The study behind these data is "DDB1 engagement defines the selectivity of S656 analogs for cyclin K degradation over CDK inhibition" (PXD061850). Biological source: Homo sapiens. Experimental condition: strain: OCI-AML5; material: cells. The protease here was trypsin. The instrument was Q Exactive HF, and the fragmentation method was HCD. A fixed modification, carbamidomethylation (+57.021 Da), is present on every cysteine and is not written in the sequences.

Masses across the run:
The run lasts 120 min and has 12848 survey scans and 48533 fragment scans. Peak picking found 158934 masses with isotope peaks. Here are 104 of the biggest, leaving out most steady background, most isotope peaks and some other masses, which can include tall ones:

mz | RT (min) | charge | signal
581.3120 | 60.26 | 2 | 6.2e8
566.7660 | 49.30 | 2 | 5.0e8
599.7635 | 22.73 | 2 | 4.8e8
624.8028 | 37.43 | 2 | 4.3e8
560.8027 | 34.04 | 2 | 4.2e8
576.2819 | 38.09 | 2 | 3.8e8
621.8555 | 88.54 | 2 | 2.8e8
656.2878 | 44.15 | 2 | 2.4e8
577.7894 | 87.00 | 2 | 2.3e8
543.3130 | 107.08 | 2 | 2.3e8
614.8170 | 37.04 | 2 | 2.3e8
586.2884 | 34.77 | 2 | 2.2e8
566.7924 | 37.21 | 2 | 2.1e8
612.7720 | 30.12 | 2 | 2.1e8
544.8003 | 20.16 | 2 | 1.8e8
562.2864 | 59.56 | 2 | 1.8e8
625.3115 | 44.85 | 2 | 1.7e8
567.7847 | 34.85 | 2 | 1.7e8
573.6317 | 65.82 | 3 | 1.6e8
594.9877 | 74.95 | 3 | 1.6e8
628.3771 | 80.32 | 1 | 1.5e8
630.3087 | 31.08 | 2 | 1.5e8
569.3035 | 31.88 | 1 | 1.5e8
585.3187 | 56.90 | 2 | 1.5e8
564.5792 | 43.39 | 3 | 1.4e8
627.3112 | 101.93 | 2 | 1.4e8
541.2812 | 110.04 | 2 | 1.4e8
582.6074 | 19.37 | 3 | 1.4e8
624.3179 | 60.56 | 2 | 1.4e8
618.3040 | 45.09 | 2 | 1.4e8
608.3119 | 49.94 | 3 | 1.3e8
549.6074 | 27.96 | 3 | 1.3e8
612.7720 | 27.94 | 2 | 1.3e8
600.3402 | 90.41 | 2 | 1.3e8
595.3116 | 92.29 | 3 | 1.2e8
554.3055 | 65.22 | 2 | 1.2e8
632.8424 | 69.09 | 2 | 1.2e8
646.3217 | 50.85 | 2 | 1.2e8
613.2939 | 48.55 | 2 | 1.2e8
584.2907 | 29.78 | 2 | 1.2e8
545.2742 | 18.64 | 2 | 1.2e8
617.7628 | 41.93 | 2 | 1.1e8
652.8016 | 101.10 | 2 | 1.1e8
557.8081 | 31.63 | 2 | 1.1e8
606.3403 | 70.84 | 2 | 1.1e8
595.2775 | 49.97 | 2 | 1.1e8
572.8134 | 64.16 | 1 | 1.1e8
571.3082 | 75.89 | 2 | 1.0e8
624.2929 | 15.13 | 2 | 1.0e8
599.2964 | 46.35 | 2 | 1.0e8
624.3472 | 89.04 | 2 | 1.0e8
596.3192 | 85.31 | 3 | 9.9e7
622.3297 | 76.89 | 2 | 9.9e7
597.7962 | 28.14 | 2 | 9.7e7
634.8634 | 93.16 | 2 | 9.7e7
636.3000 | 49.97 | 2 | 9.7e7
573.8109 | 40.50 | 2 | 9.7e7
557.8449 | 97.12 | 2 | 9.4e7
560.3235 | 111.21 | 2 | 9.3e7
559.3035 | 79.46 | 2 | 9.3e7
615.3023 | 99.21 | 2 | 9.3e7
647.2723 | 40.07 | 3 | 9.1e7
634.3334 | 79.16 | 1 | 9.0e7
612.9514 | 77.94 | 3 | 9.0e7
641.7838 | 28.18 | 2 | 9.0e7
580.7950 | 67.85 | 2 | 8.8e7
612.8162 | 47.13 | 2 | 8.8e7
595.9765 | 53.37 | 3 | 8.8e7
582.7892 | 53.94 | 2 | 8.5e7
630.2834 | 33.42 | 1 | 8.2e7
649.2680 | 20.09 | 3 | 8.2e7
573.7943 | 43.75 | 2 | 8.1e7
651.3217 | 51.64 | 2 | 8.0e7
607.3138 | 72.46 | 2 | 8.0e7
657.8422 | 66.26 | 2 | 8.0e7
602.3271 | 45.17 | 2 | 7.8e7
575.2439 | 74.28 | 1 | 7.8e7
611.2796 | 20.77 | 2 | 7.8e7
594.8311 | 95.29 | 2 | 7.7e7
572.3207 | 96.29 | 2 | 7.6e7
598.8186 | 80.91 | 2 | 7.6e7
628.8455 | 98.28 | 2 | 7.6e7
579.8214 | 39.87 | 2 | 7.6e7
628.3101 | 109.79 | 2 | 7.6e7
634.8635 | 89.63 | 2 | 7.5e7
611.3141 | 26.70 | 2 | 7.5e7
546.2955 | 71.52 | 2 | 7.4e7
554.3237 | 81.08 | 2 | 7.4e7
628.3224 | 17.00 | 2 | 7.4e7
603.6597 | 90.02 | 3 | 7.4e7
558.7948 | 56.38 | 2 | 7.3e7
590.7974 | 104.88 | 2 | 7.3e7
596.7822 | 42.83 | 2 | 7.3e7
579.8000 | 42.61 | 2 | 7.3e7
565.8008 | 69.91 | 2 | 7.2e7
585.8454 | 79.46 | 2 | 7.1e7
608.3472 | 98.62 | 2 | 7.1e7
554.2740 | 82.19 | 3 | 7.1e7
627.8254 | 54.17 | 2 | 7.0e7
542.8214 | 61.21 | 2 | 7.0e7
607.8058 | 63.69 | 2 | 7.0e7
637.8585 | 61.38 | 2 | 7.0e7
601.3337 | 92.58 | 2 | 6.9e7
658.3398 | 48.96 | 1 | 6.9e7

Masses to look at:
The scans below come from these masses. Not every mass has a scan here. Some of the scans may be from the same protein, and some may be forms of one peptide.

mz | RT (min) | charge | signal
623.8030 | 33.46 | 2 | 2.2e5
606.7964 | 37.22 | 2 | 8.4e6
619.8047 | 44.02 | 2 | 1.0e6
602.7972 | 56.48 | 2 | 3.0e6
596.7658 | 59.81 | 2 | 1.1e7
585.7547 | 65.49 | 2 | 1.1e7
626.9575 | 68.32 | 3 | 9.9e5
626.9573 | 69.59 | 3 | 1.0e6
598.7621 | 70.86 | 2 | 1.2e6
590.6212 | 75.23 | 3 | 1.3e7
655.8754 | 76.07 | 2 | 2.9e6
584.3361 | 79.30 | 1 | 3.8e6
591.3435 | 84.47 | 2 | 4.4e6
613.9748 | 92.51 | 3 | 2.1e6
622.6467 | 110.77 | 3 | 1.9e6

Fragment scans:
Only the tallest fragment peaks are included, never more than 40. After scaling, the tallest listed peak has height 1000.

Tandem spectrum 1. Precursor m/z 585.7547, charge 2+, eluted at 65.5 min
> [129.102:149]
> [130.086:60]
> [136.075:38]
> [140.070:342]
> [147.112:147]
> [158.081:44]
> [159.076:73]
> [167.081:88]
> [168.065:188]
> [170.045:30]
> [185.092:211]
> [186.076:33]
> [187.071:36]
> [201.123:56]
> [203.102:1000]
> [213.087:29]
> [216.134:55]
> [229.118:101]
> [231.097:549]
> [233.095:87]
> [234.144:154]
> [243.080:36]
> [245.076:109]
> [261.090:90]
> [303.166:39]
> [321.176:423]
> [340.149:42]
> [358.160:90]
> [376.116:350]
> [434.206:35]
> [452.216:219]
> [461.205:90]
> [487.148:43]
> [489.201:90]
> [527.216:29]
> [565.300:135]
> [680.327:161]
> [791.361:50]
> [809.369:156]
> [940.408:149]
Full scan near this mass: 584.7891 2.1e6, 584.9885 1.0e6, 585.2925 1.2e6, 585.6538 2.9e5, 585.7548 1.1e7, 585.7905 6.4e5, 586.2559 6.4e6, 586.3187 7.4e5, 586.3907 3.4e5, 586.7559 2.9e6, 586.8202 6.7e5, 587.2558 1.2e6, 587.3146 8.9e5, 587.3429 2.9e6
Proposed sequence: TEMEDLMSSK (confident)
Peak labels: y(1)-H2O = 129.102, y(1)-NH3 = 130.086, y(1) = 147.112, int. DL-CO = 201.123, a(2) = 203.102, b(2)-H2O = 213.087, y(2)-H2O = 216.134, int. DL = 229.118, b(2) = 231.097, int. EM-CO = 233.095, y(2) = 234.144, int. EM-H2O = 243.080, int. ED = 245.076, int. EM = 261.090, y(3)-H2O = 303.166, y(3) = 321.176, int. EDL-H2O = 340.149, int. EDL = 358.160, int. MED = 376.116, y(4)-H2O = 434.206, y(4) = 452.216, int. MEDL = 489.201, y(5) = 565.300, y(6) = 680.327, y(7)-H2O = 791.361, y(7) = 809.369, y(8) = 940.408

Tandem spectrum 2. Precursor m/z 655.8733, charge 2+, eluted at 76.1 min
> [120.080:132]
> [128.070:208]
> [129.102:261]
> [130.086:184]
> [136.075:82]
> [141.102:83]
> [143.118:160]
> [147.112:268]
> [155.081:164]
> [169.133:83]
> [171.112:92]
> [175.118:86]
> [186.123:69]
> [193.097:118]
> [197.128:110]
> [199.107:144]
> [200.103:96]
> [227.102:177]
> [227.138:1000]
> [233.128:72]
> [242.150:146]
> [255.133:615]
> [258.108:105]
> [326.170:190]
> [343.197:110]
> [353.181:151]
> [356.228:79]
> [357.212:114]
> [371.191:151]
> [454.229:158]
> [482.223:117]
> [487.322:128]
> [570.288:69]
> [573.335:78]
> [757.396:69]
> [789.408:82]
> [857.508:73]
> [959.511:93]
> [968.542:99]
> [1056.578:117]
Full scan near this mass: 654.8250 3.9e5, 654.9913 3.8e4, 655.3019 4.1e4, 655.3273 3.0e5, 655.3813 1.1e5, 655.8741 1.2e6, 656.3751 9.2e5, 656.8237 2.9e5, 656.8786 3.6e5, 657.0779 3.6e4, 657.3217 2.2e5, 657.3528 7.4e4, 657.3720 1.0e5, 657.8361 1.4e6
Proposed sequence: (+26)-VEAQLQELQVK (fairly confident)
Peak labels: y(1)-H2O = 129.102, y(1)-NH3 = 130.086, y(1) = 147.112, int. AQ = 200.103, a(2) = 227.138, int. QL = 242.150, b(2) = 255.133, int. QE = 258.108, b(3) = 326.170, int. LQE-H2O = 353.181, y(3)-H2O = 356.228, y(3)-NH3 = 357.212, int. LQE = 371.191, b(4) = 454.229, y(4) = 487.322, y(7) = 857.508, y(8)-NH3 = 968.542

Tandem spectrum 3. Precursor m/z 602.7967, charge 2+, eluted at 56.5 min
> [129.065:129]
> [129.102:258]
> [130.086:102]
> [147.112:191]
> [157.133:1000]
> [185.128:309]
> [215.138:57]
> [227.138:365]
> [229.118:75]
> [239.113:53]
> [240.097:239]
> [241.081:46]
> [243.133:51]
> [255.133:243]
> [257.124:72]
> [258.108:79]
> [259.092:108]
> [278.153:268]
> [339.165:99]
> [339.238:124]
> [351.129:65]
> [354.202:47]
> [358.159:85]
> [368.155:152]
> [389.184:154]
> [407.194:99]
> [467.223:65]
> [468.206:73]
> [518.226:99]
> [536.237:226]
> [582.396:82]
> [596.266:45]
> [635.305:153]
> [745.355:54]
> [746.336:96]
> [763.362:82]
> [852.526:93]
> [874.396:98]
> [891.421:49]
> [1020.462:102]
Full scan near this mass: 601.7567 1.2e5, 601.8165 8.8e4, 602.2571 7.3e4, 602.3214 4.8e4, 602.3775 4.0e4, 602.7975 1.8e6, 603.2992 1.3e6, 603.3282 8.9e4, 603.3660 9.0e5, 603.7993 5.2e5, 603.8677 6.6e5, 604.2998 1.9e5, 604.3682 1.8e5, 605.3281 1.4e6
Proposed sequence: ALEQQVEEMK (confident)
Peak labels: y(1)-H2O = 129.102, y(1)-NH3 = 130.086, y(1) = 147.112, a(2) = 157.133, b(2) = 185.128, int. LE-CO = 215.138, int. VE = 229.118, int. EQ-H2O = 240.097, int. EE-H2O = 241.081, int. LE = 243.133, int. QQ = 257.124, int. EQ = 258.108, int. EE = 259.092, y(2) = 278.153, int. VEE = 358.159, y(3)-H2O = 389.184, y(3) = 407.194, y(4)-H2O = 518.226, y(4) = 536.237, y(5) = 635.305, y(6)-H2O = 745.355, y(6)-NH3 = 746.336, y(6) = 763.362, y(7)-NH3 = 874.396, y(7) = 891.421, y(8) = 1020.462

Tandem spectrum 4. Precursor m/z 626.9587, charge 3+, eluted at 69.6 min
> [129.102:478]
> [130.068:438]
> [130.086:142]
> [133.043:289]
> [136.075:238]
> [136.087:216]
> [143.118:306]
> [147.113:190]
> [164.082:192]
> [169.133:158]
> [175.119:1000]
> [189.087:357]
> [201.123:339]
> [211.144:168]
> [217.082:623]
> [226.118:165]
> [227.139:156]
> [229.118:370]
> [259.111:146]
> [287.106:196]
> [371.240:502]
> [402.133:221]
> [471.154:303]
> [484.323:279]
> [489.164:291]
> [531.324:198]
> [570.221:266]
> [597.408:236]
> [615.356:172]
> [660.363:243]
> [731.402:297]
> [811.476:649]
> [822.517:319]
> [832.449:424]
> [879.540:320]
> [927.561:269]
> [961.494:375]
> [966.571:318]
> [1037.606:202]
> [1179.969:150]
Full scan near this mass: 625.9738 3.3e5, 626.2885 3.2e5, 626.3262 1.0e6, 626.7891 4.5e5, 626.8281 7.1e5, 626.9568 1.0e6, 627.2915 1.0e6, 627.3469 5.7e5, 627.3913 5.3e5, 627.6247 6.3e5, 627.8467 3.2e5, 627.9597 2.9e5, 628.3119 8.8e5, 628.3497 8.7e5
Proposed sequence: (+26)-MEDSVGCLETAEEVKR (fairly confident)
Peak labels: a(1) = 130.068, imm. C(cam) = 133.043, y(1) = 175.119, a(2) = 259.111, b(2) = 287.106, b(3) = 402.133, b(4)-H2O = 471.154, b(4) = 489.164, y(4) = 531.324, b(5)-H2O = 570.221, y(5) = 660.363, y(6) = 731.402, y(7) = 832.449, y(8) = 961.494

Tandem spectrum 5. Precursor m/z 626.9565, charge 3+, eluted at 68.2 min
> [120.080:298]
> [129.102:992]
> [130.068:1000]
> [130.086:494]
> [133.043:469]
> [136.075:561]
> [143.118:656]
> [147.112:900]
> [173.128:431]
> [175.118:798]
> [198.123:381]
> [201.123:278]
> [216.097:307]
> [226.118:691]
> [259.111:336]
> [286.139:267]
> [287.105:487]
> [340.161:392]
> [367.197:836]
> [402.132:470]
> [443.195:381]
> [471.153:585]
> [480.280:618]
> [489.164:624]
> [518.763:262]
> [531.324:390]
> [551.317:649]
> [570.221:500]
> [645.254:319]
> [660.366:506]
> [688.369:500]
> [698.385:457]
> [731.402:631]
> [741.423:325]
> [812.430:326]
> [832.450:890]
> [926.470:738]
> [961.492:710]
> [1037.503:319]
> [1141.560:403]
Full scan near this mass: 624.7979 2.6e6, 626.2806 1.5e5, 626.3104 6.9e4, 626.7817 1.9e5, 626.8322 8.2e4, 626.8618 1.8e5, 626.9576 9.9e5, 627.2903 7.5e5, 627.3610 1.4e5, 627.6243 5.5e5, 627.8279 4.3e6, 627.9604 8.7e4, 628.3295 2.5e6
Same precursor as scan 4. The peaks in common include that scan's b(3), b(4), y(1), y(4), y(5), y(6), y(7) and y(8).
Proposed sequence: (+26)-MEDSVGCLETAEEVKR (fairly confident)
Peak labels: a(1) = 130.068, imm. C(cam) = 133.043, y(1) = 175.118, a(2) = 259.111, b(2) = 287.105, b(3) = 402.132, b(4)-H2O = 471.153, b(4) = 489.164, y(4) = 531.324, b(5)-H2O = 570.221, b(6) = 645.254, y(5) = 660.366, y(6) = 731.402, y(7) = 832.450, y(8) = 961.492

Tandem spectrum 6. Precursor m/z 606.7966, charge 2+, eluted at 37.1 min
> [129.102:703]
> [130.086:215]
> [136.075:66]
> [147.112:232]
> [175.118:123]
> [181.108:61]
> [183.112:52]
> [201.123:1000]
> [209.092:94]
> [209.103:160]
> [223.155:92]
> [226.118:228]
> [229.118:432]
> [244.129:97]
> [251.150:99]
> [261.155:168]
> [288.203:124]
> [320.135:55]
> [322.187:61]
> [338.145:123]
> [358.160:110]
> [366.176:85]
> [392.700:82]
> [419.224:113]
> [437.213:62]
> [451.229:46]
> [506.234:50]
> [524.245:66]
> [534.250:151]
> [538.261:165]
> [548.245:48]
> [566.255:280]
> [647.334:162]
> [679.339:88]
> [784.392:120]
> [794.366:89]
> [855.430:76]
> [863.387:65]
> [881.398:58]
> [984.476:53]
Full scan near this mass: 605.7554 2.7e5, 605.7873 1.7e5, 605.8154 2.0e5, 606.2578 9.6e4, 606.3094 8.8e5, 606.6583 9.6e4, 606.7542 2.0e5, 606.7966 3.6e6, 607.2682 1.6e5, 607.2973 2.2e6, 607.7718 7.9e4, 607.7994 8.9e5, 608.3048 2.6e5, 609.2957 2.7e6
Proposed sequence: DLEAHIDSANK (confident)
Peak labels: y(1)-H2O = 129.102, y(1)-NH3 = 130.086, y(1) = 147.112, int. AH-CO = 181.108, a(2) = 201.123, int. AH = 209.103, int. HI-CO = 223.155, b(2) = 229.118, y(2)-NH3 = 244.129, int. HI = 251.150, y(2) = 261.155, int. EAH-H2O = 320.135, int. AHI = 322.187, int. EAH = 338.145, b(3) = 358.160, int. HID = 366.176, y(7) 2+ = 392.700, y(4) = 419.224, int. AHID = 437.213, int. LEAH = 451.229, y(5) = 534.250, a(5) = 538.261, b(5)-H2O = 548.245, b(5) = 566.255, y(6) = 647.334, b(6) = 679.339, y(7) = 784.392, b(7) = 794.366, y(8) = 855.430, b(8)-H2O = 863.387, b(8) = 881.398, y(9) = 984.476

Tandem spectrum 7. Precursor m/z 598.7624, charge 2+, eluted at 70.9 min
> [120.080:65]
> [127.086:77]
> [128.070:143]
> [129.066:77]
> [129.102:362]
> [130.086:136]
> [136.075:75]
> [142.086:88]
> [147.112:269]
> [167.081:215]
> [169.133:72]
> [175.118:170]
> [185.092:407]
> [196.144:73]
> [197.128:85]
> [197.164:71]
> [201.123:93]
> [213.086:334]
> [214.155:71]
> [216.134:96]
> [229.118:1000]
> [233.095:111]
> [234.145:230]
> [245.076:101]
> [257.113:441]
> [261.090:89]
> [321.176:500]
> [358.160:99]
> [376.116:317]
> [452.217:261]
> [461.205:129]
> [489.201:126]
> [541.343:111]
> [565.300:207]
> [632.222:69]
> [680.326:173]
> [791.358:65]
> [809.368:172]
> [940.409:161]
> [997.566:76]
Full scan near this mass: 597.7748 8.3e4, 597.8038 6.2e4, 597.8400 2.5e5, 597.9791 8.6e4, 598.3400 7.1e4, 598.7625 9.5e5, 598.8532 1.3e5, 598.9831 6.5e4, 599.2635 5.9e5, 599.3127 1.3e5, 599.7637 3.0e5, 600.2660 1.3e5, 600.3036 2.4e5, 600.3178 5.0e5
Relative to scan 1, this peptide measures about 26.02 Da heavier. Recurring here: that scan's y(1), y(2), y(3), y(4), y(5), y(6), y(7) and y(8). Shifted by that mass: that scan's b(2) to 257.113.
Proposed sequence: (+26)-TEMEDLMSSK (fairly confident)
Peak labels: b(1) = 128.070, y(1)-H2O = 129.102, y(1)-NH3 = 130.086, y(1) = 147.112, y(2)-H2O = 216.134, a(2) = 229.118, int. EM-CO = 233.095, y(2) = 234.145, int. ED = 245.076, b(2) = 257.113, int. EM = 261.090, y(3) = 321.176, int. EDL = 358.160, int. MED = 376.116, y(4) = 452.217, int. MEDL = 489.201, y(5) = 565.300, b(5) = 632.222, y(6) = 680.326, y(7)-H2O = 791.358, y(7) = 809.368, y(8) = 940.409

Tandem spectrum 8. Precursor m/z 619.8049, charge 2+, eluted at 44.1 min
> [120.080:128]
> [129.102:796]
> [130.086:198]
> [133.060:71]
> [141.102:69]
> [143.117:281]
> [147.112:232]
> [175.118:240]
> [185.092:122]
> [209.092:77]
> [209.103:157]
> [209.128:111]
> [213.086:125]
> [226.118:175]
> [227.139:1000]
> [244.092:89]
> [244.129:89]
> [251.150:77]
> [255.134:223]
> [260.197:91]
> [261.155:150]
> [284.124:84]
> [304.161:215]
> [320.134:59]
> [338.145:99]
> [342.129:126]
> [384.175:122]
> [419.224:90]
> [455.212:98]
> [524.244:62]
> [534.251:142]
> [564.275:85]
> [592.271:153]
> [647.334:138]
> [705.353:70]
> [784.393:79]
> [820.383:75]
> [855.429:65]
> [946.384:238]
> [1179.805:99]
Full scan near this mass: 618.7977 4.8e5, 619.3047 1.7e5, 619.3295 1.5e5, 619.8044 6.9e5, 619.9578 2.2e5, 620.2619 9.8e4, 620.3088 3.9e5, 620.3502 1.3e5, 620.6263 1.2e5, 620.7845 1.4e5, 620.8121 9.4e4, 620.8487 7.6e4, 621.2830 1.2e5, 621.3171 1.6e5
Relative to scan 6, the neutral mass is about 26.02 Da heavier. The peaks in common include that scan's y(1), y(2), y(4), y(5), y(6), y(7) and y(8). Shifted by that mass: scan 6's b(2) to 255.134, b(3) to 384.175, b(5) to 592.271, b(6) to 705.353, b(7) to 820.383.
Proposed sequence: (+26)-DLEAHIDSANK (fairly confident)
Peak labels: y(1)-H2O = 129.102, y(1)-NH3 = 130.086, y(1) = 147.112, int. AH = 209.103, a(2) = 227.139, y(2)-NH3 = 244.129, int. HI = 251.150, b(2) = 255.134, y(2) = 261.155, int. EAH-H2O = 320.134, int. EAH = 338.145, b(3) = 384.175, y(4) = 419.224, b(4) = 455.212, y(5) = 534.251, a(5) = 564.275, b(5) = 592.271, y(6) = 647.334, b(6) = 705.353, y(7) = 784.393, b(7) = 820.383, y(8) = 855.429

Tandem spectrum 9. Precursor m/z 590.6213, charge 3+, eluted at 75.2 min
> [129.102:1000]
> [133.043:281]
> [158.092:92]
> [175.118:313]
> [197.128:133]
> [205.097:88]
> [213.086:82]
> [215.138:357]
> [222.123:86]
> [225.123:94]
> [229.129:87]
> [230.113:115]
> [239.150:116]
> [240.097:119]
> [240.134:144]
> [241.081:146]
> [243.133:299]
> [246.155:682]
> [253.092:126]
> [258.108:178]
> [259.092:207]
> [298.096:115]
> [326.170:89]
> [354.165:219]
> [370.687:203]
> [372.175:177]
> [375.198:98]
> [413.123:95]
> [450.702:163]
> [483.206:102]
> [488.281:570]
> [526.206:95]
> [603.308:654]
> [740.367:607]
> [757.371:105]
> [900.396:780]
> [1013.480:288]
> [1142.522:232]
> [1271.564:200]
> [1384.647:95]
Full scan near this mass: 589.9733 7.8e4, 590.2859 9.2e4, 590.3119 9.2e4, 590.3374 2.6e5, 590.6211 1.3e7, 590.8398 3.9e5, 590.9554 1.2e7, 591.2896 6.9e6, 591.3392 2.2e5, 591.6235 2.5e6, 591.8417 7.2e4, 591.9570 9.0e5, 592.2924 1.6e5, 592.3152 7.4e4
Proposed sequence: KQELEEICHDLEAR (confident)
Peak labels: imm. C(cam) = 133.043, y(1)-NH3 = 158.092, y(1) = 175.118, int. EL-CO = 215.138, int. EL-H2O = 225.123, y(2)-NH3 = 229.129, int. QE-CO = 230.113, b(2)-H2O = 239.150, int. QE-H2O = 240.097, b(2)-NH3 = 240.134, int. EE-H2O = 241.081, int. EL = 243.133, y(2) = 246.155, int. HD = 253.092, int. QE = 258.108, int. EE = 259.092, int. CH = 298.096, int. ELE-H2O = 354.165, y(6) 2+ = 370.687, int. ELE = 372.175, y(3) = 375.198, int. CHD = 413.123, y(7) 2+ = 450.702, y(4) = 488.281, int. ICHD = 526.206, y(5) = 603.308, y(6) = 740.367, b(6) = 757.371, y(7) = 900.396, y(8) = 1013.480, y(9) = 1142.522, y(10) = 1271.564, y(11) = 1384.647

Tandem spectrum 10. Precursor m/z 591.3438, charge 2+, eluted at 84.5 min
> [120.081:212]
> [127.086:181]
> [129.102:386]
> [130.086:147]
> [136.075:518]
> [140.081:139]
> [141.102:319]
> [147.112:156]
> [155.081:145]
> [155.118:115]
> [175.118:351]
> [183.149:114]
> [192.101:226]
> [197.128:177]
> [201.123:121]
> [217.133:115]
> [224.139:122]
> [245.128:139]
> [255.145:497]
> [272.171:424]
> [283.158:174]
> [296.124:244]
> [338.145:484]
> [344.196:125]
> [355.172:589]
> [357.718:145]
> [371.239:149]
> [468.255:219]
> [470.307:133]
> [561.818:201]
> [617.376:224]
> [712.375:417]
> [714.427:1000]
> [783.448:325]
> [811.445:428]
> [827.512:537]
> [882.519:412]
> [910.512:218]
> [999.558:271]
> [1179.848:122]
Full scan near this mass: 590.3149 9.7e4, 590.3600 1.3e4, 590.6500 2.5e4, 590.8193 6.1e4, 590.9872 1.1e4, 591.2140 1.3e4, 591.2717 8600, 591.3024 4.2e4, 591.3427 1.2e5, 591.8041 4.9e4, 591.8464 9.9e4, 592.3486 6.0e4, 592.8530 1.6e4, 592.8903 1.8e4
Proposed sequence: (+26)-RGDLPFVVPR (fairly confident)
Peak labels: imm. F = 120.081, y(1) = 175.118, int. VP = 197.128, int. PF-CO = 217.133, int. PF = 245.128, y(2)-NH3 = 255.145, y(2) = 272.171, b(5) 2+ = 283.158, b(3)-NH3 = 338.145, int. PFV = 344.196, b(3) = 355.172, y(6) 2+ = 357.718, y(3) = 371.239, b(4) = 468.255, y(4) = 470.307, y(5) = 617.376, b(6) = 712.375, y(6) = 714.427, a(7) = 783.448, b(7) = 811.445, y(7) = 827.512, a(8) = 882.519, b(8) = 910.512, y(9) = 999.558

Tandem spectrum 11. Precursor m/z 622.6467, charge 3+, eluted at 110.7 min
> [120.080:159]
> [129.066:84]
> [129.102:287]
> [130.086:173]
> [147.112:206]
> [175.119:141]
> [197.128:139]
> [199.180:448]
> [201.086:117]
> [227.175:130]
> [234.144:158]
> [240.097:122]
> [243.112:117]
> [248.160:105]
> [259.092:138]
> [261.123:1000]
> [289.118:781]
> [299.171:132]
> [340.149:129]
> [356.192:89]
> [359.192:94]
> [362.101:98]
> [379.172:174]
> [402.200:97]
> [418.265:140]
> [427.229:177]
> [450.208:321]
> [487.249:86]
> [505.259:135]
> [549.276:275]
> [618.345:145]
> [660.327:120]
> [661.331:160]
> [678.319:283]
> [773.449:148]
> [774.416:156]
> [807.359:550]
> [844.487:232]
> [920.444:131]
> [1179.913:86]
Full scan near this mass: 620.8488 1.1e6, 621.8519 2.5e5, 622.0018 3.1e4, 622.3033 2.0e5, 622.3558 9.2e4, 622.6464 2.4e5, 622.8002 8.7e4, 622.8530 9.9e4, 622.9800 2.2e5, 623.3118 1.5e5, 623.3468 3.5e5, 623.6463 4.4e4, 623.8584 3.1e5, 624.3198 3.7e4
Proposed sequence: (+26)-HSQAVEELAEQLEQTK (fairly confident)
Peak labels: y(1)-H2O = 129.102, y(1)-NH3 = 130.086, y(1) = 147.112, y(2) = 248.160, int. QAV = 299.171, y(3)-NH3 = 359.192, b(3) = 379.172, b(4) = 450.208, y(4)-H2O = 487.249, y(4) = 505.259, b(5) = 549.276, y(5) = 618.345, b(6) = 678.319, b(7) = 807.359, b(8) = 920.444

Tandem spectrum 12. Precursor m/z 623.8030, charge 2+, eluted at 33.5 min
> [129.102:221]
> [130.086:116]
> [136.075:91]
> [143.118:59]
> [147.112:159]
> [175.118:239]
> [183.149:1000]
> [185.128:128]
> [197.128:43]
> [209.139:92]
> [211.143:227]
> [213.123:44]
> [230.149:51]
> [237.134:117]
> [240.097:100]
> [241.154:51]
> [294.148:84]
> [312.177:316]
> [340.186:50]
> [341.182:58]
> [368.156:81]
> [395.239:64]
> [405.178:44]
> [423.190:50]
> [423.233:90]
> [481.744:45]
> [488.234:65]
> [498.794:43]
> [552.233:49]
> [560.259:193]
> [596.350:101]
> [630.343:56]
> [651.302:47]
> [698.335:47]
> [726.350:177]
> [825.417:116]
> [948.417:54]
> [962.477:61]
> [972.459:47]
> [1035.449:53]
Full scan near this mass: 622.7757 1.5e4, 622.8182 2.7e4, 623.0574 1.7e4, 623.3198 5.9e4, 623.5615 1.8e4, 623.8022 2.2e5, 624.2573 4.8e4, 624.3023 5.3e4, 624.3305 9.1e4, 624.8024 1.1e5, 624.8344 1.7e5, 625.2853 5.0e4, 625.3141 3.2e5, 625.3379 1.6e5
Proposed sequence: (+26)-ALEQQVEEM(ox)K (fairly confident)
Peak labels: y(1)-H2O = 129.102, y(1)-NH3 = 130.086, y(1) = 147.112, a(2) = 183.149, b(2) = 211.143, y(2)-CH4SO = 230.149, y(2) = 294.148, b(3) = 340.186, y(3)-H2O = 405.178, y(3) = 423.190, y(4)-CH4SO = 488.234, y(4) = 552.233, y(5) = 651.302, y(8)-CH4SO = 972.459

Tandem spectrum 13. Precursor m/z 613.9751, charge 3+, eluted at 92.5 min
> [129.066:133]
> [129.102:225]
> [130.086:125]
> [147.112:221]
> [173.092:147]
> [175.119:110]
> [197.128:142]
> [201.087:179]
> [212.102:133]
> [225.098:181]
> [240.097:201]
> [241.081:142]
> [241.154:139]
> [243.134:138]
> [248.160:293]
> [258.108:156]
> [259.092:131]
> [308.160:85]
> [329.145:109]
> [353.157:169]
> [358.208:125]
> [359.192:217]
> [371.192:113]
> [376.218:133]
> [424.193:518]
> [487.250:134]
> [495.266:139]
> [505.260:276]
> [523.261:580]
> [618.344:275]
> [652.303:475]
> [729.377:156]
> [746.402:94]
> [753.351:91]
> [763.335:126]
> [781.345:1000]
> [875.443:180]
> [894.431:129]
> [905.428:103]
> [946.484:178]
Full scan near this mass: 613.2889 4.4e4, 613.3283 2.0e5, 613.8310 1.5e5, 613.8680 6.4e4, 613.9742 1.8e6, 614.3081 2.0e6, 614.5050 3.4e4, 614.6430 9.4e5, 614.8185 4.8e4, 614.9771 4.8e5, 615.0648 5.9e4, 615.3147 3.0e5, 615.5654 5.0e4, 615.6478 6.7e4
Against scan 11, this peptide measures about 26.01 Da lighter. The peaks in common include scan 11's y(1), y(2), y(4) and y(5). Shifted by that mass: that scan's b(3) to 353.157, b(4) to 424.193, b(5) to 523.261, b(6) to 652.303, b(7) to 781.345.
Proposed sequence: HSQAVEELAEQLEQTK (confident)
Peak labels: y(1)-H2O = 129.102, y(1)-NH3 = 130.086, y(1) = 147.112, int. AE-CO = 173.092, int. AE = 201.087, b(2) = 225.098, int. EQ-H2O = 240.097, int. EE-H2O = 241.081, int. EL = 243.134, y(2) = 248.160, int. EQ = 258.108, int. EE = 259.092, int. AEQ = 329.145, b(3) = 353.157, y(3)-H2O = 358.208, y(3)-NH3 = 359.192, int. EQL = 371.192, y(3) = 376.218, b(4) = 424.193, y(4)-H2O = 487.250, a(5) = 495.266, y(4) = 505.260, b(5) = 523.261, y(5) = 618.344, b(6) = 652.303, y(6)-NH3 = 729.377, y(6) = 746.402, a(7) = 753.351, b(7)-H2O = 763.335, b(7) = 781.345, y(7) = 875.443, b(8) = 894.431, y(8) = 946.484

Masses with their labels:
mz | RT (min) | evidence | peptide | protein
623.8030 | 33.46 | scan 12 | (+26)-ALEQQVEEM(ox)K | MYH9
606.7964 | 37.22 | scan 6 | DLEAHIDSANK | MYH9
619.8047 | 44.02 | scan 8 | (+26)-DLEAHIDSANK | MYH9
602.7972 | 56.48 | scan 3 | ALEQQVEEMK | MYH9
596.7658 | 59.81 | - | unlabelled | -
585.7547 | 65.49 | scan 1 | TEMEDLMSSK | MYH9
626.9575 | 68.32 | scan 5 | (+26)-MEDSVGCLETAEEVKR | MYH9
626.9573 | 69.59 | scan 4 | (+26)-MEDSVGCLETAEEVKR | MYH9
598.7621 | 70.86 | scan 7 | (+26)-TEMEDLMSSK | MYH9
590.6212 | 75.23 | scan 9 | KQELEEICHDLEAR | MYH9
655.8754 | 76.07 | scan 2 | (+26)-VEAQLQELQVK | MYH9
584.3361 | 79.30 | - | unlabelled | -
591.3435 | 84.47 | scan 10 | (+26)-RGDLPFVVPR | MYH9
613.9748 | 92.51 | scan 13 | HSQAVEELAEQLEQTK | MYH9
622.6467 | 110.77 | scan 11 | (+26)-HSQAVEELAEQLEQTK | MYH9

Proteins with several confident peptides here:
- Scans 1, 2, 3, 4, 5, 6, 7, 8, 9, 10, 11, 12 and 13: 8 peptides of Myosin-9 (MYH9, P35579). These scans cover residues 910-923, 1194-1209, 1250-1260, 1373-1388, 1504-1513, 1529-1538, 1621-1631 and 1923-1932 of its 1960 residues.